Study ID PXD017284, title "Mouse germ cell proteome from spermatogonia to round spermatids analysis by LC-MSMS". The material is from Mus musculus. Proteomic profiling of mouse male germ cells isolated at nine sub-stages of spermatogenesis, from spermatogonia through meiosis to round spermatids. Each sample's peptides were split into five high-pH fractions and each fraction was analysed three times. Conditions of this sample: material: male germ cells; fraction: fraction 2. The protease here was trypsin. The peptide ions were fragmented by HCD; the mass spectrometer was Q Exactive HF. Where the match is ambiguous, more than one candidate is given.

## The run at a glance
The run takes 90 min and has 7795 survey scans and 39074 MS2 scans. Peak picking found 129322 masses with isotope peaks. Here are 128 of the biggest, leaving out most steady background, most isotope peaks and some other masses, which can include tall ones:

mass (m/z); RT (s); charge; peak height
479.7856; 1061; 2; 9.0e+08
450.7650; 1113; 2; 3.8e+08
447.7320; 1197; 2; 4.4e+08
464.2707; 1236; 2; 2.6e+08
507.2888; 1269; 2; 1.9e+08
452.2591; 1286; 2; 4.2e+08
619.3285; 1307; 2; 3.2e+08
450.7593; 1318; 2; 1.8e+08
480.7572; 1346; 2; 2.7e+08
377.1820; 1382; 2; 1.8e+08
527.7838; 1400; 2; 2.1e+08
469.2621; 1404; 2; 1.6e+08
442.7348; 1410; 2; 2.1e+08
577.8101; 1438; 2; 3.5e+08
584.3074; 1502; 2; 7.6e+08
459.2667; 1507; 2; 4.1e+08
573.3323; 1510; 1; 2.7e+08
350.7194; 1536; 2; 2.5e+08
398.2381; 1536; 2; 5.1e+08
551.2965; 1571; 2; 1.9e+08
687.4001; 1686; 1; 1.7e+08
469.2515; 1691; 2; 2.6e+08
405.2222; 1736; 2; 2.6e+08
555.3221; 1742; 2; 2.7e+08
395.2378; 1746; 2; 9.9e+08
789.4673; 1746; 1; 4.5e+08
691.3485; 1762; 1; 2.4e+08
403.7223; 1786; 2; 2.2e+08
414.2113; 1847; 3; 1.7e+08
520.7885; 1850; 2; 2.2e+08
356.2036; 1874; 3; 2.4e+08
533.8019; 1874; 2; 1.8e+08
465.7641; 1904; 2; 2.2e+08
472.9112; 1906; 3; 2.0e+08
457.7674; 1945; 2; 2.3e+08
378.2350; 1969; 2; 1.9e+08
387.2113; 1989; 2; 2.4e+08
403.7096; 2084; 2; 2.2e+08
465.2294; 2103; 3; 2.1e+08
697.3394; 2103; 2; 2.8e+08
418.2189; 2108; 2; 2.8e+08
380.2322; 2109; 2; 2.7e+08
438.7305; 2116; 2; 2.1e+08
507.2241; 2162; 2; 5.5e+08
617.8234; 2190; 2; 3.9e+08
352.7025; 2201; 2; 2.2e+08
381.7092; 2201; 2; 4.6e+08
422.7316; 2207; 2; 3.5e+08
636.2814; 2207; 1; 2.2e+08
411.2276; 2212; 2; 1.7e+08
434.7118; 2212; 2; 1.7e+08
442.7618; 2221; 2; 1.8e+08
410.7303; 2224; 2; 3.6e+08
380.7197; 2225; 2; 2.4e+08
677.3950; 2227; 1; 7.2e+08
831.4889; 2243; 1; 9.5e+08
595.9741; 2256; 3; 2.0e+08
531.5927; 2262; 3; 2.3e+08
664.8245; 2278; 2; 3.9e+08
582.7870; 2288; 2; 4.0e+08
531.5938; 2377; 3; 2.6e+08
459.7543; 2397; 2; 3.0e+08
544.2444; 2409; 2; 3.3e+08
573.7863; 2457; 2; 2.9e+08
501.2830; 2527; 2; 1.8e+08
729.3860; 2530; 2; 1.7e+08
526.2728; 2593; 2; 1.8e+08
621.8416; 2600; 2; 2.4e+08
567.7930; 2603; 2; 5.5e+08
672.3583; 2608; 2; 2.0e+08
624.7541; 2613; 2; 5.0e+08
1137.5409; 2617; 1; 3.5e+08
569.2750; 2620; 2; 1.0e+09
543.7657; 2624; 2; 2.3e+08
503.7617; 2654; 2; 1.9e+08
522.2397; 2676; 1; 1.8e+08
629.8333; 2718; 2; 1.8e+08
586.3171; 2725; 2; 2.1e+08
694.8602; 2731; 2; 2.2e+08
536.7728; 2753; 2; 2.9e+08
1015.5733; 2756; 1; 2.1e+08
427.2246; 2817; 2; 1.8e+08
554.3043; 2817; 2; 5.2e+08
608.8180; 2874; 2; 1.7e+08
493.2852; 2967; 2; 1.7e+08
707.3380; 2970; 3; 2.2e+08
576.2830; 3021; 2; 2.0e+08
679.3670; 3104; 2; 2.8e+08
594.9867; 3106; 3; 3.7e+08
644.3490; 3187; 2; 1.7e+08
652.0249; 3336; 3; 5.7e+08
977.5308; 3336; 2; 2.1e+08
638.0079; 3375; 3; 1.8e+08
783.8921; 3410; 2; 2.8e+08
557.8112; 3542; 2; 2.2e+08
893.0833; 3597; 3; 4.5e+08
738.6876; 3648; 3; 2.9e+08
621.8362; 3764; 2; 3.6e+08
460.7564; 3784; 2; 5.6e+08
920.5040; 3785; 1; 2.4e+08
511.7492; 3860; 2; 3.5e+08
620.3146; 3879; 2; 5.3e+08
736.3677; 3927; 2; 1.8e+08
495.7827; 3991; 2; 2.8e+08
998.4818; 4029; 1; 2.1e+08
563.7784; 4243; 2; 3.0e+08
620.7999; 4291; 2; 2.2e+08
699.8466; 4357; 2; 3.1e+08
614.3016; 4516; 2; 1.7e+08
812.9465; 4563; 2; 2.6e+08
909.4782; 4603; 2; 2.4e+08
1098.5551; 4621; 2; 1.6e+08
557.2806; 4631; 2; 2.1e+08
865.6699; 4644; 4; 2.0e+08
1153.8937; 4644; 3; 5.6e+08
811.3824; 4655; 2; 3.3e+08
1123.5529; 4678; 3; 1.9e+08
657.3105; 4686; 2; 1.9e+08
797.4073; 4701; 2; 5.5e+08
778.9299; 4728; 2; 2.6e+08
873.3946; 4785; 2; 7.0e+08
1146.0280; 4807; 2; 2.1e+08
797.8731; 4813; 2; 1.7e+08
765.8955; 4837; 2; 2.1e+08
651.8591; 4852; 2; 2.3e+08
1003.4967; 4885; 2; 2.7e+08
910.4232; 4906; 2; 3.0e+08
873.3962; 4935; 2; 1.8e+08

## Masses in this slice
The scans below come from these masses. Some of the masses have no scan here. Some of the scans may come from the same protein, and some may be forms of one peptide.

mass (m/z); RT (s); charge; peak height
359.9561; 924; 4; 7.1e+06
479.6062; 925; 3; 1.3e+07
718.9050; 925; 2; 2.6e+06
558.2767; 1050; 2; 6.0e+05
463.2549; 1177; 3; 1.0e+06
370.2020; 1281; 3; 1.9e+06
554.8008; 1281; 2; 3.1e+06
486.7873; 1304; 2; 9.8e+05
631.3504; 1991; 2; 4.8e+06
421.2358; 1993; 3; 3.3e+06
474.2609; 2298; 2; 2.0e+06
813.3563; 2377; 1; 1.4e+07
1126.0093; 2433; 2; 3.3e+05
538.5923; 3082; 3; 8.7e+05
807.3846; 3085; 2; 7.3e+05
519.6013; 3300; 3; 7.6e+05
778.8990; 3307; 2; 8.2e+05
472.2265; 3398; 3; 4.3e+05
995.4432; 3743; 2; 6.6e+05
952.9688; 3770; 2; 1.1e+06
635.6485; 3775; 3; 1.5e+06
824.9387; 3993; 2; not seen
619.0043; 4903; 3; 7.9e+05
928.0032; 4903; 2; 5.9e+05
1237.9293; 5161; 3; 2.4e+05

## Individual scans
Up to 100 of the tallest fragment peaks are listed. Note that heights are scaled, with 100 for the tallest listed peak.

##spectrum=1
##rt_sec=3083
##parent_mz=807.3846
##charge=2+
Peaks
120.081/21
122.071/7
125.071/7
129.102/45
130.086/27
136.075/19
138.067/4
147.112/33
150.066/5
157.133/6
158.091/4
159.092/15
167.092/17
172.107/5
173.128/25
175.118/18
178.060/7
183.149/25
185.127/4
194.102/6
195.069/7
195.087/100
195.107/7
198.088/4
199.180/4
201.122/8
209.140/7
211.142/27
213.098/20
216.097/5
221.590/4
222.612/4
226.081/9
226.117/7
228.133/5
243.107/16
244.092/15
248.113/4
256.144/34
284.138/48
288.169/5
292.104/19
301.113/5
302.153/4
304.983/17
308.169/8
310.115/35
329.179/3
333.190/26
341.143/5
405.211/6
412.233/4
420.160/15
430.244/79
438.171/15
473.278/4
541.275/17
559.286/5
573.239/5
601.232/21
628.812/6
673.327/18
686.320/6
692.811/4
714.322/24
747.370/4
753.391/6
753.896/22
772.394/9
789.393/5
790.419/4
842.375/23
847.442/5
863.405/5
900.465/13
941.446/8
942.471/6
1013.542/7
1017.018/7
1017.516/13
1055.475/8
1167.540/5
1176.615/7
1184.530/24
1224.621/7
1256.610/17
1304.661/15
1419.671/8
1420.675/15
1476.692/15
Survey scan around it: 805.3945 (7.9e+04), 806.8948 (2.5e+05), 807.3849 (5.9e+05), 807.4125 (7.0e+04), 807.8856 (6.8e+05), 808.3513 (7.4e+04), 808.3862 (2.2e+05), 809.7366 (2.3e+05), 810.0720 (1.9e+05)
Labelled peaks: 195.087 -> b2; 430.244 -> y3; 284.138 -> int(PW); 129.102 -> y1-H2O; 310.115 -> b3; 256.144 -> int(PW-CO); 147.112 -> y1; 130.086 -> y1-NH3; 333.190 -> y2; 1184.530 -> b10; 714.322 -> b6; 842.375 -> b7; 601.232 -> b5; 292.104 -> b3-H2O; 136.075 -> imm Y; 673.327 -> y5; 541.275 -> y4-H2O; 167.092 -> a2; 420.160 -> b4-H2O; 438.171 -> b4; 1476.692 -> y12; 244.092 -> int(N[Deamidated]Q); 1304.661 -> y10; 159.092 -> imm W; 900.465 -> y7; 772.394 -> y6; 1055.475 -> b9; 941.446 -> b8; 1419.671 -> y11; 1013.542 -> y8; 1176.615 -> y9; 686.320 -> a6; 405.211 -> int(QYI); 559.286 -> y4; 341.143 -> int(NEP); 573.239 -> a5; 216.097 -> int(N[Deamidated]Q-CO); 301.113 -> int(GN[Deamidated]Q); 228.133 -> int(QV); 412.233 -> y3-H2O
Ranking:
1. HGN[Deamidated]QYIQVNEPWK, probability 99%

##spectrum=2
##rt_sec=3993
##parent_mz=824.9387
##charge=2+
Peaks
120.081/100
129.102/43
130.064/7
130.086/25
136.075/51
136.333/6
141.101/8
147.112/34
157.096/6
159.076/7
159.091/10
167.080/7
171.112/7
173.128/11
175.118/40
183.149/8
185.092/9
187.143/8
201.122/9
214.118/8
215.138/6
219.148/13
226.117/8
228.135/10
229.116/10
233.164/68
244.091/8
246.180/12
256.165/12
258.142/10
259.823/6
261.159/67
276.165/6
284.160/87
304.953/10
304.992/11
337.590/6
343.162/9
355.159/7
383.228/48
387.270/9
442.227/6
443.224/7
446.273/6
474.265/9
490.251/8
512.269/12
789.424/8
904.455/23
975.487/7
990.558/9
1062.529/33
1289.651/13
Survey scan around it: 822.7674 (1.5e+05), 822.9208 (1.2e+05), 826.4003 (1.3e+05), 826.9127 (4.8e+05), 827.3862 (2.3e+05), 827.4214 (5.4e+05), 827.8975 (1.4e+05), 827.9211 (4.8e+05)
Labelled peaks: -
Ranking: no confident match

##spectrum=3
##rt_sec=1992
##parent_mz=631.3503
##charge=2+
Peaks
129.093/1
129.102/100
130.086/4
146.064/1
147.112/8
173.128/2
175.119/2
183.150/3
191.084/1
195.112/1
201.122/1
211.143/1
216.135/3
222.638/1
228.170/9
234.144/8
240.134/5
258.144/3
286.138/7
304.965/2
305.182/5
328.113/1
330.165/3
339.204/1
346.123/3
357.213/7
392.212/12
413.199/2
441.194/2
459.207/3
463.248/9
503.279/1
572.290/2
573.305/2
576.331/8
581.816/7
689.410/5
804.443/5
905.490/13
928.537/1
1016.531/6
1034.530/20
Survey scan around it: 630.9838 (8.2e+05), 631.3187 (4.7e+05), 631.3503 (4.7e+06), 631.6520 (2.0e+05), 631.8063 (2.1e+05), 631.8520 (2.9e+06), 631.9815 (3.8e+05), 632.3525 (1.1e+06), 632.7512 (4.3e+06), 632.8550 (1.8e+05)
Labelled peaks: 129.102 -> y1-H2O; 1034.530 -> y10; 905.490 -> y9; 392.212 -> y4; 463.248 -> y5; 228.170 -> b2; 234.144 -> y2; 147.112 -> y1; 576.331 -> y6; 357.213 -> b3; 581.816 -> y11^2; 1016.531 -> y10-H2O; 305.182 -> y3; 689.410 -> y7; 240.134 -> int(KE-H2O); 804.443 -> y8; 130.086 -> y1-NH3; 330.165 -> int(TDI); 216.135 -> y2-H2O; 258.144 -> int(KE); 346.123 -> int(ETD); 459.207 -> int(ETDI); 573.305 -> y11-NH3^2; 328.113 -> int(ETD-H2O); 211.143 -> b2-NH3; 339.204 -> b3-H2O
Ranking:
1. VKETDILASASK, probability 99%

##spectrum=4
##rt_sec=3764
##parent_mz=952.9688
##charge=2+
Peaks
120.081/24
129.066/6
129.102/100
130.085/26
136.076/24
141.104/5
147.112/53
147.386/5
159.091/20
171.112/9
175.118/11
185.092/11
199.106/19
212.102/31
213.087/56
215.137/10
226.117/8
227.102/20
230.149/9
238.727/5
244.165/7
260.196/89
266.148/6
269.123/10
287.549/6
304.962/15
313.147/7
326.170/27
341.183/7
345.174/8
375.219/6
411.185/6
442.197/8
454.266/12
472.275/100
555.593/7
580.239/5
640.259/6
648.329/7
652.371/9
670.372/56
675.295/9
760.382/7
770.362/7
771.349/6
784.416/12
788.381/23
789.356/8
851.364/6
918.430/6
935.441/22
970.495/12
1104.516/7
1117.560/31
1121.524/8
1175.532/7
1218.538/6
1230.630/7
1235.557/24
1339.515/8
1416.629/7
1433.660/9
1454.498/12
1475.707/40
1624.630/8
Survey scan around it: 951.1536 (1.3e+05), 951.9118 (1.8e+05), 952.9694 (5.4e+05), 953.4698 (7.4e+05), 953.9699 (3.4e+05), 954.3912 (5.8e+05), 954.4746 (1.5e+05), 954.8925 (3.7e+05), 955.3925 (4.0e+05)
Labelled peaks: 472.275 -> y4; 129.102 -> y1-H2O; 260.196 -> y2; 670.372 -> y6; 213.087 -> int(PD); 147.112 -> y1; 1117.560 -> y9; 212.102 -> int(NP); 326.170 -> int(PDI); 130.085 -> y1-NH3; 120.081 -> imm F; 1235.557 -> b10; 788.381 -> b7; 935.441 -> b8; 159.091 -> imm W; 199.106 -> int(PT); 454.266 -> y4-H2O; 970.495 -> y8; 784.416 -> y7; 185.092 -> int(PD-CO); 1433.660 -> b12; 652.371 -> y6-H2O; 230.149 -> b2; 171.112 -> int(PT-CO); 675.295 -> b6; 345.174 -> b3; 1121.524 -> b9; 442.197 -> b4-NH3; 760.382 -> a7; 313.147 -> int(NPT); 770.362 -> b7-H2O; 1416.629 -> b12-NH3; 1230.630 -> y10; 1218.538 -> b10-NH3; 411.185 -> int(PTPD); 918.430 -> b8-NH3; 375.219 -> y3; 771.349 -> b7-NH3
Ranking:
1. KTDNSEIFWNPTPDIK, probability 99%

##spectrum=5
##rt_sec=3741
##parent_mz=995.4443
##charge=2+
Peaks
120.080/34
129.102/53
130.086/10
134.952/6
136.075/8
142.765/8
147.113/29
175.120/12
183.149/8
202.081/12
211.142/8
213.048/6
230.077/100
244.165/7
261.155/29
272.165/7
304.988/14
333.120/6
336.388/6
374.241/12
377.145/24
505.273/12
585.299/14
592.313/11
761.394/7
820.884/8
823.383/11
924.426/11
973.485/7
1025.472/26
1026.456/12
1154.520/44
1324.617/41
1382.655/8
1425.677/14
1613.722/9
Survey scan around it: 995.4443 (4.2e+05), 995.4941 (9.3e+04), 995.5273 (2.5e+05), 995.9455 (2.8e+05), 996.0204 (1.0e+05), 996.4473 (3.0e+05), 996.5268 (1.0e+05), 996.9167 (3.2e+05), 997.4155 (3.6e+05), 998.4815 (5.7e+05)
Labelled peaks: 230.077 -> b2; 129.102 -> y1-H2O; 1154.520 -> y10; 1324.617 -> y12; 120.080 -> imm F; 147.113 -> y1; 1025.472 -> y9; 377.145 -> b3; 1425.677 -> y13; 202.081 -> a2; 505.273 -> y4; 924.426 -> y8; 823.383 -> y7; 592.313 -> y5; 130.086 -> y1-NH3; 1613.722 -> y15; 213.048 -> b2-NH3; 333.120 -> int(TC[Carbamidomethyl]A)
Ranking:
1. DNFSTTGIETTC[Carbamidomethyl]ASNMLK, probability 99%

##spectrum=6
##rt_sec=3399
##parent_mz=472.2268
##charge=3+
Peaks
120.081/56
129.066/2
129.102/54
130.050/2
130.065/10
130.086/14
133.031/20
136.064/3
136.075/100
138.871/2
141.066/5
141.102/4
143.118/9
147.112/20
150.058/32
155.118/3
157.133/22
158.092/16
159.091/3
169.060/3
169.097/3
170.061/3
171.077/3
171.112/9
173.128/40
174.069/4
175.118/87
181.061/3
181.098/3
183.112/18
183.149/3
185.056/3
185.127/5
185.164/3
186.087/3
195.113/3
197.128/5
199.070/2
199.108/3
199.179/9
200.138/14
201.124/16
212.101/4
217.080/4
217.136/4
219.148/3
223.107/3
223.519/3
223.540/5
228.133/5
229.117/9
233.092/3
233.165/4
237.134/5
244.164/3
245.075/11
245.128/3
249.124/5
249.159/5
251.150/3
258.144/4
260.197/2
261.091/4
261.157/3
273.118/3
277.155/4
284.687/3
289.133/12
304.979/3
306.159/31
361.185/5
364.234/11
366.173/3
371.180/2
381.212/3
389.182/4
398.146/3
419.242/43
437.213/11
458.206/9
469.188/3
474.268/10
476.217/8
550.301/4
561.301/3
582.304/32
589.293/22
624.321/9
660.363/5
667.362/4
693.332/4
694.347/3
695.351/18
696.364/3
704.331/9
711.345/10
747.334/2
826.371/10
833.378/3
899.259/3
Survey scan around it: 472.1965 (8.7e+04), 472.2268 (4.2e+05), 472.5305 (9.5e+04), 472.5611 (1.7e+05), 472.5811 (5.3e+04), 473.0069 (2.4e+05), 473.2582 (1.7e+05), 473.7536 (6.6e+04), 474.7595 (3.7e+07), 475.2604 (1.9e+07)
Labelled peaks: 136.075 -> imm Y; 175.118 -> y1; 419.242 -> y3; 582.304 -> y4; 306.159 -> y2; 589.293 -> b5; 158.092 -> y1-NH3; 289.133 -> y2-NH3; 826.371 -> y6; 711.345 -> y5; 704.331 -> b6; 458.206 -> b4-H2O; 476.217 -> b4; 361.185 -> a3; 389.182 -> b3; 693.332 -> y5-H2O; 561.301 -> a5; 833.378 -> b7; 371.180 -> b3-H2O
Ranking:
1. KMESIDEYIMR, probability 99%

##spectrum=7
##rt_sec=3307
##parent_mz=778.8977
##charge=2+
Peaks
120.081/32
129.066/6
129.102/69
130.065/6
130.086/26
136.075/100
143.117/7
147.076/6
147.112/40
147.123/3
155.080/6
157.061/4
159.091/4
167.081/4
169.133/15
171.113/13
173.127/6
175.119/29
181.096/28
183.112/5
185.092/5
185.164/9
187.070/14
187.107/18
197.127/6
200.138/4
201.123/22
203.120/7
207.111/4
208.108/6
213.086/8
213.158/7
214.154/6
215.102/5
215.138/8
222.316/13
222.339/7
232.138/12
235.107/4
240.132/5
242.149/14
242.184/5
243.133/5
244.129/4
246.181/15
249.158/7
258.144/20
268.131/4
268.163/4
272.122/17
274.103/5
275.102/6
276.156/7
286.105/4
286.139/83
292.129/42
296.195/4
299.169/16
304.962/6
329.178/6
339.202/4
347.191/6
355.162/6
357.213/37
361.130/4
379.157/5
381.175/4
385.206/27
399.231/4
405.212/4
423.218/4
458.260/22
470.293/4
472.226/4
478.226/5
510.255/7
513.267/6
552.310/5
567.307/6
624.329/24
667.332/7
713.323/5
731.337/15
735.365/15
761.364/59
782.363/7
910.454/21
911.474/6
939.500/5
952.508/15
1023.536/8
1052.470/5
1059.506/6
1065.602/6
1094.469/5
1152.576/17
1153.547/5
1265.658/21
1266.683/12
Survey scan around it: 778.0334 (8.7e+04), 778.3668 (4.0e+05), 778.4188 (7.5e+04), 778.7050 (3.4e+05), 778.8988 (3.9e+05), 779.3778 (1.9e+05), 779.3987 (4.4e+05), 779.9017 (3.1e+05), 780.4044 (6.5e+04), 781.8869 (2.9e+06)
Labelled peaks: 136.075 -> imm Y; 292.129 -> b2; 357.213 -> int(LKD); 175.119 -> y1; 624.329 -> y10-H2O^2; 910.454 -> y7; 1265.658 -> y10; 1152.576 -> y9; 1023.536 -> y8; 782.363 -> y6; 667.332 -> y5; 275.102 -> b2-NH3; 552.310 -> y4; 405.212 -> b3
Ranking:
1. YQLELKDDYITR, probability 99%

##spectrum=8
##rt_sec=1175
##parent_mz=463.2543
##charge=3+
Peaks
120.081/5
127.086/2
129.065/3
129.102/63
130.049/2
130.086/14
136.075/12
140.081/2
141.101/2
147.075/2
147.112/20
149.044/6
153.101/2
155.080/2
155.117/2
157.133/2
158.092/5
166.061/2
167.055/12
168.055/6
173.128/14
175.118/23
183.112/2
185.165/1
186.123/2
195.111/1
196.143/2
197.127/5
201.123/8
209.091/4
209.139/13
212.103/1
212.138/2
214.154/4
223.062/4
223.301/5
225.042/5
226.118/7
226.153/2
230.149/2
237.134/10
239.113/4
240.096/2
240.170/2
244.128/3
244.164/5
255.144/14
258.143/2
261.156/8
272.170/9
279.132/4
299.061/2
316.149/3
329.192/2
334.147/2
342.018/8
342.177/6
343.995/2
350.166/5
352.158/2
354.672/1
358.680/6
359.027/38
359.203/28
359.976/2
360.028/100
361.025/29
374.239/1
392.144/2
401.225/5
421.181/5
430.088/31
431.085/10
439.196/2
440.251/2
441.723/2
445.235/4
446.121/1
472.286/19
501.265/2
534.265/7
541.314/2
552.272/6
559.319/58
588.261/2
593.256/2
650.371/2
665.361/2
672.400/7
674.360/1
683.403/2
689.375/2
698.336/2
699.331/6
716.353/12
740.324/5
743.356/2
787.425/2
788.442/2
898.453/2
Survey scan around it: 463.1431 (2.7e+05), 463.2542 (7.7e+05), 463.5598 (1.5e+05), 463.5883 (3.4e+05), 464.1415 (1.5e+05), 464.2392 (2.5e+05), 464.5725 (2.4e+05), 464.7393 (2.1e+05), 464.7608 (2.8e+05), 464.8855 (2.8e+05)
Labelled peaks: 129.102 -> b2^2; 559.319 -> y5; 359.203 -> y3; 175.118 -> y1; 472.286 -> y4; 255.144 -> y2-NH3; 716.353 -> b6; 272.170 -> y2; 672.400 -> y6; 342.177 -> y3-NH3; 699.331 -> b6-NH3; 358.680 -> b6^2; 158.092 -> y1-NH3; 350.166 -> b6-NH3^2; 316.149 -> int(SDI); 240.170 -> b2-NH3; 898.453 -> b8-H2O; 698.336 -> b6-H2O; 787.425 -> y7
Ranking:
1. KKEQSDISISPR, probability 99%

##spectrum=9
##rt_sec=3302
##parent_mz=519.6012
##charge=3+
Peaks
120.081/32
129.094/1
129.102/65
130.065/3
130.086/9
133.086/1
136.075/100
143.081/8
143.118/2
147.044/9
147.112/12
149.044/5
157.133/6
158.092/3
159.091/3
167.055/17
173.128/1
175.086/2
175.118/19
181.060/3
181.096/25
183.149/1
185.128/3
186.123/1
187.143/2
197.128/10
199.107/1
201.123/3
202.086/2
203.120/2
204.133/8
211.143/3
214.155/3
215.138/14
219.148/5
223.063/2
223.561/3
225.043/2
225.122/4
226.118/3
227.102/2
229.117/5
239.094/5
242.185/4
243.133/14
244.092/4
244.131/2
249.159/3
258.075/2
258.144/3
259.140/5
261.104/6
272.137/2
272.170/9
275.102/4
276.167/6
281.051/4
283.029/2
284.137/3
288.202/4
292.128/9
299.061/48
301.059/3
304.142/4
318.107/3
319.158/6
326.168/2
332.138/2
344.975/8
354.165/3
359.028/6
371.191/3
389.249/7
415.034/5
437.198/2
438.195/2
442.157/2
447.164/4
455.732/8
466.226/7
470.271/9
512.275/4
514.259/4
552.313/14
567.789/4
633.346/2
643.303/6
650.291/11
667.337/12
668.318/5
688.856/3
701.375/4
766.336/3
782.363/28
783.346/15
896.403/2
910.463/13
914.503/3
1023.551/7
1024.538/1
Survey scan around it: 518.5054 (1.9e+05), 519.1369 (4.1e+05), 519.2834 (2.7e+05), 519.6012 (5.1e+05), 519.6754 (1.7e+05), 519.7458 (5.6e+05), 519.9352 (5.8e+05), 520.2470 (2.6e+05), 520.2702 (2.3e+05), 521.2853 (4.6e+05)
Same neutral mass as scan 7, in a different charge state and at about the same time. Recurring here: that scan's b2, y1, y4, y5, y6, y7 and y8.
Labelled peaks: 136.075 -> imm Y; 782.363 -> y6; 175.118 -> y1; 552.313 -> y4; 910.463 -> y7; 667.337 -> y5; 292.128 -> b2; 455.732 -> y7^2; 1023.551 -> y8; 389.249 -> y3; 276.167 -> y2; 259.140 -> y2-NH3; 275.102 -> b2-NH3; 512.275 -> y8^2; 567.789 -> y9-H2O^2; 158.092 -> y1-NH3; 371.191 -> int(QLE); 688.856 -> y11-NH3^2; 633.346 -> y10^2; 186.123 -> y3-H2O^2
Ranking:
1. YQLELKDDYITR, probability 99%

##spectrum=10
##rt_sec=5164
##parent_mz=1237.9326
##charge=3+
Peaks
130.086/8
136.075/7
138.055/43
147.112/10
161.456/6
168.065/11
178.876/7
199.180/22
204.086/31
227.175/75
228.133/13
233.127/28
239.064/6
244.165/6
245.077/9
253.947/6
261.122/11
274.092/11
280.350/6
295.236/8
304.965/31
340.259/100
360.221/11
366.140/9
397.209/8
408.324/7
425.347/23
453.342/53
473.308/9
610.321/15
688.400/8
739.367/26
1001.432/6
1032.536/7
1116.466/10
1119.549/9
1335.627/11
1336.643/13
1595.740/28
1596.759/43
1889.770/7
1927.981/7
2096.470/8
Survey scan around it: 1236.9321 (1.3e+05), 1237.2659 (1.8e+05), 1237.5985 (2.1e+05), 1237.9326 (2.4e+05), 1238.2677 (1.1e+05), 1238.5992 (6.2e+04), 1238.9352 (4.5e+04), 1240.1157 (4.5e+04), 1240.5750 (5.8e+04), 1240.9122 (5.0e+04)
Labelled peaks: 340.259 -> b3; 227.175 -> b2; 453.342 -> b4; 1595.740 -> y14; 233.127 -> int(PY-CO); 425.347 -> a4; 199.180 -> a2; 610.321 -> int(PGLENV); 228.133 -> int(LN); 1335.627 -> y12; 261.122 -> int(PY); 360.221 -> y3; 147.112 -> y1; 245.077 -> int(DE); 1119.549 -> y10; 473.308 -> y4; 688.400 -> y6; 130.086 -> y1-NH3; 397.209 -> int(PGLE); 1032.536 -> y9; 136.075 -> imm Y
Ranking:
1. ILLLLPGLENVEMMDESSEPYSESTENSQLNVK selected as M+3, probability 90%

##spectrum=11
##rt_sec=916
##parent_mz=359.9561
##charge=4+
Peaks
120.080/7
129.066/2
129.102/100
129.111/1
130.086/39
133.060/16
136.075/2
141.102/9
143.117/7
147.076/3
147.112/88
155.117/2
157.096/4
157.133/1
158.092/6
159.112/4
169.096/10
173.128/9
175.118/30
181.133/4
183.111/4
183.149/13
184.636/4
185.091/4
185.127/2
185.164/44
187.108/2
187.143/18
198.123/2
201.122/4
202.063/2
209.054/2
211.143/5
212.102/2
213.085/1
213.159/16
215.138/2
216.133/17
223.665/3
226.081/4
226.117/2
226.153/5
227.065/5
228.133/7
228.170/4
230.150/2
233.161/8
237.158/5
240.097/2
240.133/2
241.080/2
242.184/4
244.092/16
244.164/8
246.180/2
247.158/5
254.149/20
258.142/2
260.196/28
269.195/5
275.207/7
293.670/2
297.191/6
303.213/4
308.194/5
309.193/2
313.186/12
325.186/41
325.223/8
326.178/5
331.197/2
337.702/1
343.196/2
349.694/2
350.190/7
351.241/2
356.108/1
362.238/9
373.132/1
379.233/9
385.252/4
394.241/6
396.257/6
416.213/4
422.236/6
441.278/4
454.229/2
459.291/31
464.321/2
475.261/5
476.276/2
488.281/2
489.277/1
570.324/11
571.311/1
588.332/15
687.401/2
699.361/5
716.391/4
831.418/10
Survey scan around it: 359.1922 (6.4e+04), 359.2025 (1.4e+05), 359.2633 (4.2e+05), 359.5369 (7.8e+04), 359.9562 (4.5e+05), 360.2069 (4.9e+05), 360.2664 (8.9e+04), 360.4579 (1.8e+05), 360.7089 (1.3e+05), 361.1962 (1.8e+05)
Labelled peaks: 129.102 -> y1-H2O; 147.112 -> y1; 130.086 -> y1-NH3; 459.291 -> y4; 588.332 -> y5; 313.186 -> int(PSK); 570.324 -> y5-H2O; 831.418 -> y7; 362.238 -> y3; 379.233 -> b4-NH3; 325.223 -> b3; 275.207 -> y2; 350.190 -> y6-NH3^2; 394.241 -> int(KPAP); 297.191 -> int(KPA); 396.257 -> b4; 308.194 -> b3-NH3; 699.361 -> y6-NH3; 211.143 -> b2-NH3; 247.158 -> b5^2; 416.213 -> y7^2; 716.391 -> y6; 441.278 -> y4-H2O; 228.170 -> b2; 230.150 -> y4^2; 454.229 -> int(PIDQ); 349.694 -> y6-H2O^2; 571.311 -> y5-NH3; 373.132 -> int(DQE)
Ranking:
1. VKPAPIDQEPSKK, probability 99%

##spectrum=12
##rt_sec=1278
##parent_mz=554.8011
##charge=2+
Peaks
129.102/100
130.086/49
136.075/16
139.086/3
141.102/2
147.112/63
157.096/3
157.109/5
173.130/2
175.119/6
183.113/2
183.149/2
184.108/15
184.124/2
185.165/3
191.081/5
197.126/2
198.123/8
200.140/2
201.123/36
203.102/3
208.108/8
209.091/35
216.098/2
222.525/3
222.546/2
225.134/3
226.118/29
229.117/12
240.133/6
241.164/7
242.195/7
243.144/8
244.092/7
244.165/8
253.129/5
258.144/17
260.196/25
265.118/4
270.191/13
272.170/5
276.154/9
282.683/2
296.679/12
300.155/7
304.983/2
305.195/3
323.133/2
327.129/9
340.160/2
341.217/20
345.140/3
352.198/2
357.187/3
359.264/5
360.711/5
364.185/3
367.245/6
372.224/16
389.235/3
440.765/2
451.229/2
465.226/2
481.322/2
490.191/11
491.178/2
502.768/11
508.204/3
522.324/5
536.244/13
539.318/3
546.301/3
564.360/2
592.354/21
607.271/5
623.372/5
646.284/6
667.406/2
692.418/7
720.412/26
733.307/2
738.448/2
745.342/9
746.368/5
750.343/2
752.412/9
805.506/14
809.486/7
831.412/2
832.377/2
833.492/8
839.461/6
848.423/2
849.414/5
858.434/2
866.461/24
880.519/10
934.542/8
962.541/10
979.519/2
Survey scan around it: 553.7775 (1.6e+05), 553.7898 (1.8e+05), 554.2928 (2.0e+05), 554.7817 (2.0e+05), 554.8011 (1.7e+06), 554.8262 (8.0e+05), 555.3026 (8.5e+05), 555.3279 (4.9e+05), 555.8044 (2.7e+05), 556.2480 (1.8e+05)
Labelled peaks: 129.102 -> y1-H2O; 147.112 -> y1; 130.086 -> y1-NH3; 226.118 -> b2-NH3; 260.196 -> y2; 866.461 -> y7; 136.075 -> imm Y; 752.412 -> y6; 327.129 -> int(NET-H2O); 243.144 -> b2; 359.264 -> y3; 623.372 -> y5; 849.414 -> b7; 522.324 -> y4; 225.134 -> b2-H2O; 508.204 -> int(NETY); 345.140 -> int(NET); 364.185 -> int(TYV); 357.187 -> b3; 831.412 -> b7-H2O; 832.377 -> b7-NH3; 340.160 -> b3-NH3; 750.343 -> b6; 733.307 -> b6-NH3
Ranking:
1. NKNETYVLK, probability 99%
Apparently also in the isolation window: RLPPQQIEK/2 at m/z 554.82, with 270.191 -> b2; 276.154 -> y2; 367.245 -> b3; 389.235 -> y3; 592.354 -> b5; 720.412 -> b6; 833.492 -> b7; 839.461 -> y7; 962.541 -> b8

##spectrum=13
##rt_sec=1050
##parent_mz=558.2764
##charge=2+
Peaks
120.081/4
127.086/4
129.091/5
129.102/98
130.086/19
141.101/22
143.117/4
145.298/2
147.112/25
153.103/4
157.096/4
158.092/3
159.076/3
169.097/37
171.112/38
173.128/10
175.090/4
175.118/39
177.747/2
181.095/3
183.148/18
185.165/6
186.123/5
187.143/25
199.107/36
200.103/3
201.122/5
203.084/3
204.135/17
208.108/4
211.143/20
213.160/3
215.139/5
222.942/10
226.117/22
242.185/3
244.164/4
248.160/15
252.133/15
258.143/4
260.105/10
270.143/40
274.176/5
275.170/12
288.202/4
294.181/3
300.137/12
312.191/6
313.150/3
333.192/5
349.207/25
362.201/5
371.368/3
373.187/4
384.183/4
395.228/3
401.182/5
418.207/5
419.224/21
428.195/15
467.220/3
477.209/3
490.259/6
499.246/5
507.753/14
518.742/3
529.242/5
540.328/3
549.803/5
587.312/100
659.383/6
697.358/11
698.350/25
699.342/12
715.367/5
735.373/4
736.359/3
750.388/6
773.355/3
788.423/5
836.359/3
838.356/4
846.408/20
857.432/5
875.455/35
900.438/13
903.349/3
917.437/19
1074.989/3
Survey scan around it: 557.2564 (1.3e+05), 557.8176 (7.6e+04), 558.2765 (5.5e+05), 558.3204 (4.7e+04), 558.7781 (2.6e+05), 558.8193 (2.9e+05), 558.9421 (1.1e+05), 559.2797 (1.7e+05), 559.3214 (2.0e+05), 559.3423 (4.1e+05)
Labelled peaks: 587.312 -> y7; 129.102 -> y1-H2O; 270.143 -> b3; 171.112 -> a2; 169.097 -> int(PA); 199.107 -> b2; 698.350 -> y8-NH3; 147.112 -> y1; 226.117 -> int(QP); 141.101 -> int(PA-CO); 419.224 -> y5; 846.408 -> y9; 130.086 -> y1-NH3; 917.437 -> y10; 204.135 -> y2; 428.195 -> int(PAMQ); 252.133 -> b3-H2O; 507.753 -> y11^2; 275.170 -> y3; 300.137 -> int(PAM); 697.358 -> y8-H2O; 260.105 -> int(MQ); 490.259 -> y6; 362.201 -> y4; 499.246 -> y11-NH3^2; 401.182 -> b4; 715.367 -> y8; 186.123 -> y2-H2O; 529.242 -> b5; 384.183 -> int(PAGSA); 373.187 -> a4; 175.090 -> int(AM-CO); 258.143 -> y3-NH3; 181.095 -> b2-H2O; 159.076 -> int(SA); 313.150 -> int(PAGS); 203.084 -> int(AM)
Ranking:
1. TPAMQPAGSAGK, probability 99%

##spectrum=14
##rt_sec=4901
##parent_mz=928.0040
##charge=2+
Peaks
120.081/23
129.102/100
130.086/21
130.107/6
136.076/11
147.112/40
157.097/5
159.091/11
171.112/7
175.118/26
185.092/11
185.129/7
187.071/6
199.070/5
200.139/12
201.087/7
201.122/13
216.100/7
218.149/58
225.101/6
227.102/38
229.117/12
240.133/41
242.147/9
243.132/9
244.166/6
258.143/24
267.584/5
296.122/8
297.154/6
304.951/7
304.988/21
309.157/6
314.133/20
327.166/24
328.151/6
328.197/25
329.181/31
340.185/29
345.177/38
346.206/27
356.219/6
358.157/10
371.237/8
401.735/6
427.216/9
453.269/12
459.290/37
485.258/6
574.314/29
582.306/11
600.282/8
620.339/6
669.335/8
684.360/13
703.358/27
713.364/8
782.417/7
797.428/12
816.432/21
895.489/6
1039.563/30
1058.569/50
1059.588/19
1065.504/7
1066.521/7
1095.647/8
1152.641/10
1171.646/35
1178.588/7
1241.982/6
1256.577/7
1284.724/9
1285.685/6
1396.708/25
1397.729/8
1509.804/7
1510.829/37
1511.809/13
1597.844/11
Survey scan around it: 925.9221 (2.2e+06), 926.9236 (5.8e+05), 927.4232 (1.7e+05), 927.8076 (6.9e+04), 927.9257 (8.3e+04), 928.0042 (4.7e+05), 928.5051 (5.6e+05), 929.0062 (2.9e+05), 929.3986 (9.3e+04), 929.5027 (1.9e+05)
Labelled peaks: 129.102 -> y1-H2O; 218.149 -> y2; 1058.569 -> y9; 240.133 -> b2-H2O; 147.112 -> y1; 345.177 -> b3; 227.102 -> int(PE); 459.290 -> y4; 1510.829 -> y13; 1171.646 -> y10; 329.181 -> y3-NH3; 1039.563 -> b9; 340.185 -> int(PEL); 574.314 -> y5; 703.358 -> y6; 346.206 -> y3; 328.197 -> y3-H2O; 1396.708 -> b12; 258.143 -> b2; 327.166 -> b3-H2O; 130.086 -> y1-NH3; 816.432 -> y7; 314.133 -> int(ESP); 201.122 -> y2-NH3; 684.360 -> b6; 797.428 -> b7; 453.269 -> int(PELL); 200.139 -> y2-H2O; 229.117 -> int(DL); 1597.844 -> y14; 185.092 -> int(SP); 582.306 -> int(PELLE); 1152.641 -> b10; 358.157 -> int(IED); 427.216 -> int(SPEL); 243.132 -> int(EL); 242.147 -> int(LQ); 1284.724 -> y11; 296.122 -> int(ESP-H2O); 1509.804 -> b13; 485.258 -> int(ELLE); 130.107 -> y1-H2O M+1; 356.219 -> int(ELL); 328.151 -> b3-NH3; 157.097 -> int(SP-CO)
Ranking:
1. KESPELLELIEDLQAK, probability 99%

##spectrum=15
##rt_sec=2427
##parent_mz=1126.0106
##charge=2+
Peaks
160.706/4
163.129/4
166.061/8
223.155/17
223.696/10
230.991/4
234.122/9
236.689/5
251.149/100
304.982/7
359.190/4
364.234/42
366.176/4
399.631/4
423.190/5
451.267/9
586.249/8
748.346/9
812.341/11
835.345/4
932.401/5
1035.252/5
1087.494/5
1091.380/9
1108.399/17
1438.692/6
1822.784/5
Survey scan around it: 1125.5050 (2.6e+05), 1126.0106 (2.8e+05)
Labelled peaks: 251.149 -> b2; 364.234 -> b3; 223.155 -> a2; 812.341 -> y6; 451.267 -> b4; 748.346 -> y6-CH4SO; 586.249 -> y4; 1438.692 -> b13; 423.190 -> y3; 1822.784 -> y16-CH4SO; 359.190 -> y3-CH4SO
Ranking:
1. LHISPSNMTNQNTPEYM[Oxidation]EK selected as M+1, probability 90%

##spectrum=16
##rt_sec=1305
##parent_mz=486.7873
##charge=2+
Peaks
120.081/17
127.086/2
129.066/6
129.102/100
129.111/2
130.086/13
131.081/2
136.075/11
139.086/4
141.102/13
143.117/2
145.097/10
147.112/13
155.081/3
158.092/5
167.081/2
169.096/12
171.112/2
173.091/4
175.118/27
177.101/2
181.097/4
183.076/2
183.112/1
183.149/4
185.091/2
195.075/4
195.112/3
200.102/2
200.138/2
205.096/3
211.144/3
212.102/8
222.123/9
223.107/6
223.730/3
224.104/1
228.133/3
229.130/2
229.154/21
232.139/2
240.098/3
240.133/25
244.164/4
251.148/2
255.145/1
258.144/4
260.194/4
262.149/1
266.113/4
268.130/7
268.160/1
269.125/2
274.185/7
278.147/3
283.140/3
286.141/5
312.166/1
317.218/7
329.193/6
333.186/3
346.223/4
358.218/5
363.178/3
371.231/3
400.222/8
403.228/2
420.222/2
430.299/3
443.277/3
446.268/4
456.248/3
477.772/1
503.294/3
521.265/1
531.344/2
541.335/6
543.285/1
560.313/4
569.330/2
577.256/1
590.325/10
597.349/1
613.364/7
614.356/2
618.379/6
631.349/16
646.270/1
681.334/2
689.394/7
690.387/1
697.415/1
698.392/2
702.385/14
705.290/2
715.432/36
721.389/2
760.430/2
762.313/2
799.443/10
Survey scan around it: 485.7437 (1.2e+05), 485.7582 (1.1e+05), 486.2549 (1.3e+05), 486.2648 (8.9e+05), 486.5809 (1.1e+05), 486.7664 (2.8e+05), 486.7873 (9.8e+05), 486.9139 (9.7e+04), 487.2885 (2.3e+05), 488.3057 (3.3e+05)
Labelled peaks: 129.102 -> y1-H2O; 715.432 -> y7; 240.133 -> b2-H2O; 147.112 -> y1; 130.086 -> y1-NH3; 317.218 -> y3; 618.379 -> y6; 358.218 -> y7^2; 260.194 -> y2; 258.144 -> b2; 430.299 -> y4; 531.344 -> y5; 697.415 -> y7-H2O
Ranking:
1. EKPSTLGLK, probability 99%

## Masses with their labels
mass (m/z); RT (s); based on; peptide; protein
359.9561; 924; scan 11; VKPAPIDQEPSKK; Sars1
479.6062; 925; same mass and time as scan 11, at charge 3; VKPAPIDQEPSKK; Sars1
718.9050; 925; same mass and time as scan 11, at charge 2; VKPAPIDQEPSKK; Sars1
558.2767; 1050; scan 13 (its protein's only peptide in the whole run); TPAMQPAGSAGK; Cobll1 (rests on one peptide)
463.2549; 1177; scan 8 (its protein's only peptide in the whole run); KKEQSDISISPR; Rsrc2 (rests on one peptide)
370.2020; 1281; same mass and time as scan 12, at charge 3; NKNETYVLK; Rif1
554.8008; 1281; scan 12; NKNETYVLK; Rif1
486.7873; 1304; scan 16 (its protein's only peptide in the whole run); EKPSTLGLK; Exo1 (rests on one peptide)
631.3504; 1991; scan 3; VKETDILASASK; Rif1
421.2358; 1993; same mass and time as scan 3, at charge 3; VKETDILASASK; Rif1
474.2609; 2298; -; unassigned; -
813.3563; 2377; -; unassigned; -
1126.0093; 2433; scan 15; LHISPSNMTNQNTPEYM[Oxidation]EK selected as M+1; Hdac2
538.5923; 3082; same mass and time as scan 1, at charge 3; HGN[Deamidated]QYIQVNEPWK; Mars1
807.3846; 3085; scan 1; HGN[Deamidated]QYIQVNEPWK; Mars1
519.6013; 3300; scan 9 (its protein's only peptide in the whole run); YQLELKDDYITR; Ofd1 (rests on one peptide)
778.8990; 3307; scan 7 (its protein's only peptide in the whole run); YQLELKDDYITR; Ofd1 (rests on one peptide)
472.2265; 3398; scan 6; KMESIDEYIMR; Nusap1
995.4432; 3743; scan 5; DNFSTTGIETTC[Carbamidomethyl]ASNMLK; Qrsl1
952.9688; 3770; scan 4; KTDNSEIFWNPTPDIK; Osbpl8
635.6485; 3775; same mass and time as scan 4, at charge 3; KTDNSEIFWNPTPDIK; Osbpl8
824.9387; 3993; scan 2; unassigned; -
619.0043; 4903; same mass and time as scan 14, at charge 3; KESPELLELIEDLQAK; Utp3
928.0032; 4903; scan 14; KESPELLELIEDLQAK; Utp3
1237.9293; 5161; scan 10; ILLLLPGLENVEMMDESSEPYSESTENSQLNVK selected as M+3; Rif1

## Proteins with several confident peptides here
- Scans 3, 10 and 12: 3 peptides of Telomere-associated protein RIF1 (Rif1, Q6PR54). These scans cover residues 243-251, 959-991 and 1991-2002 of its 2419 residues.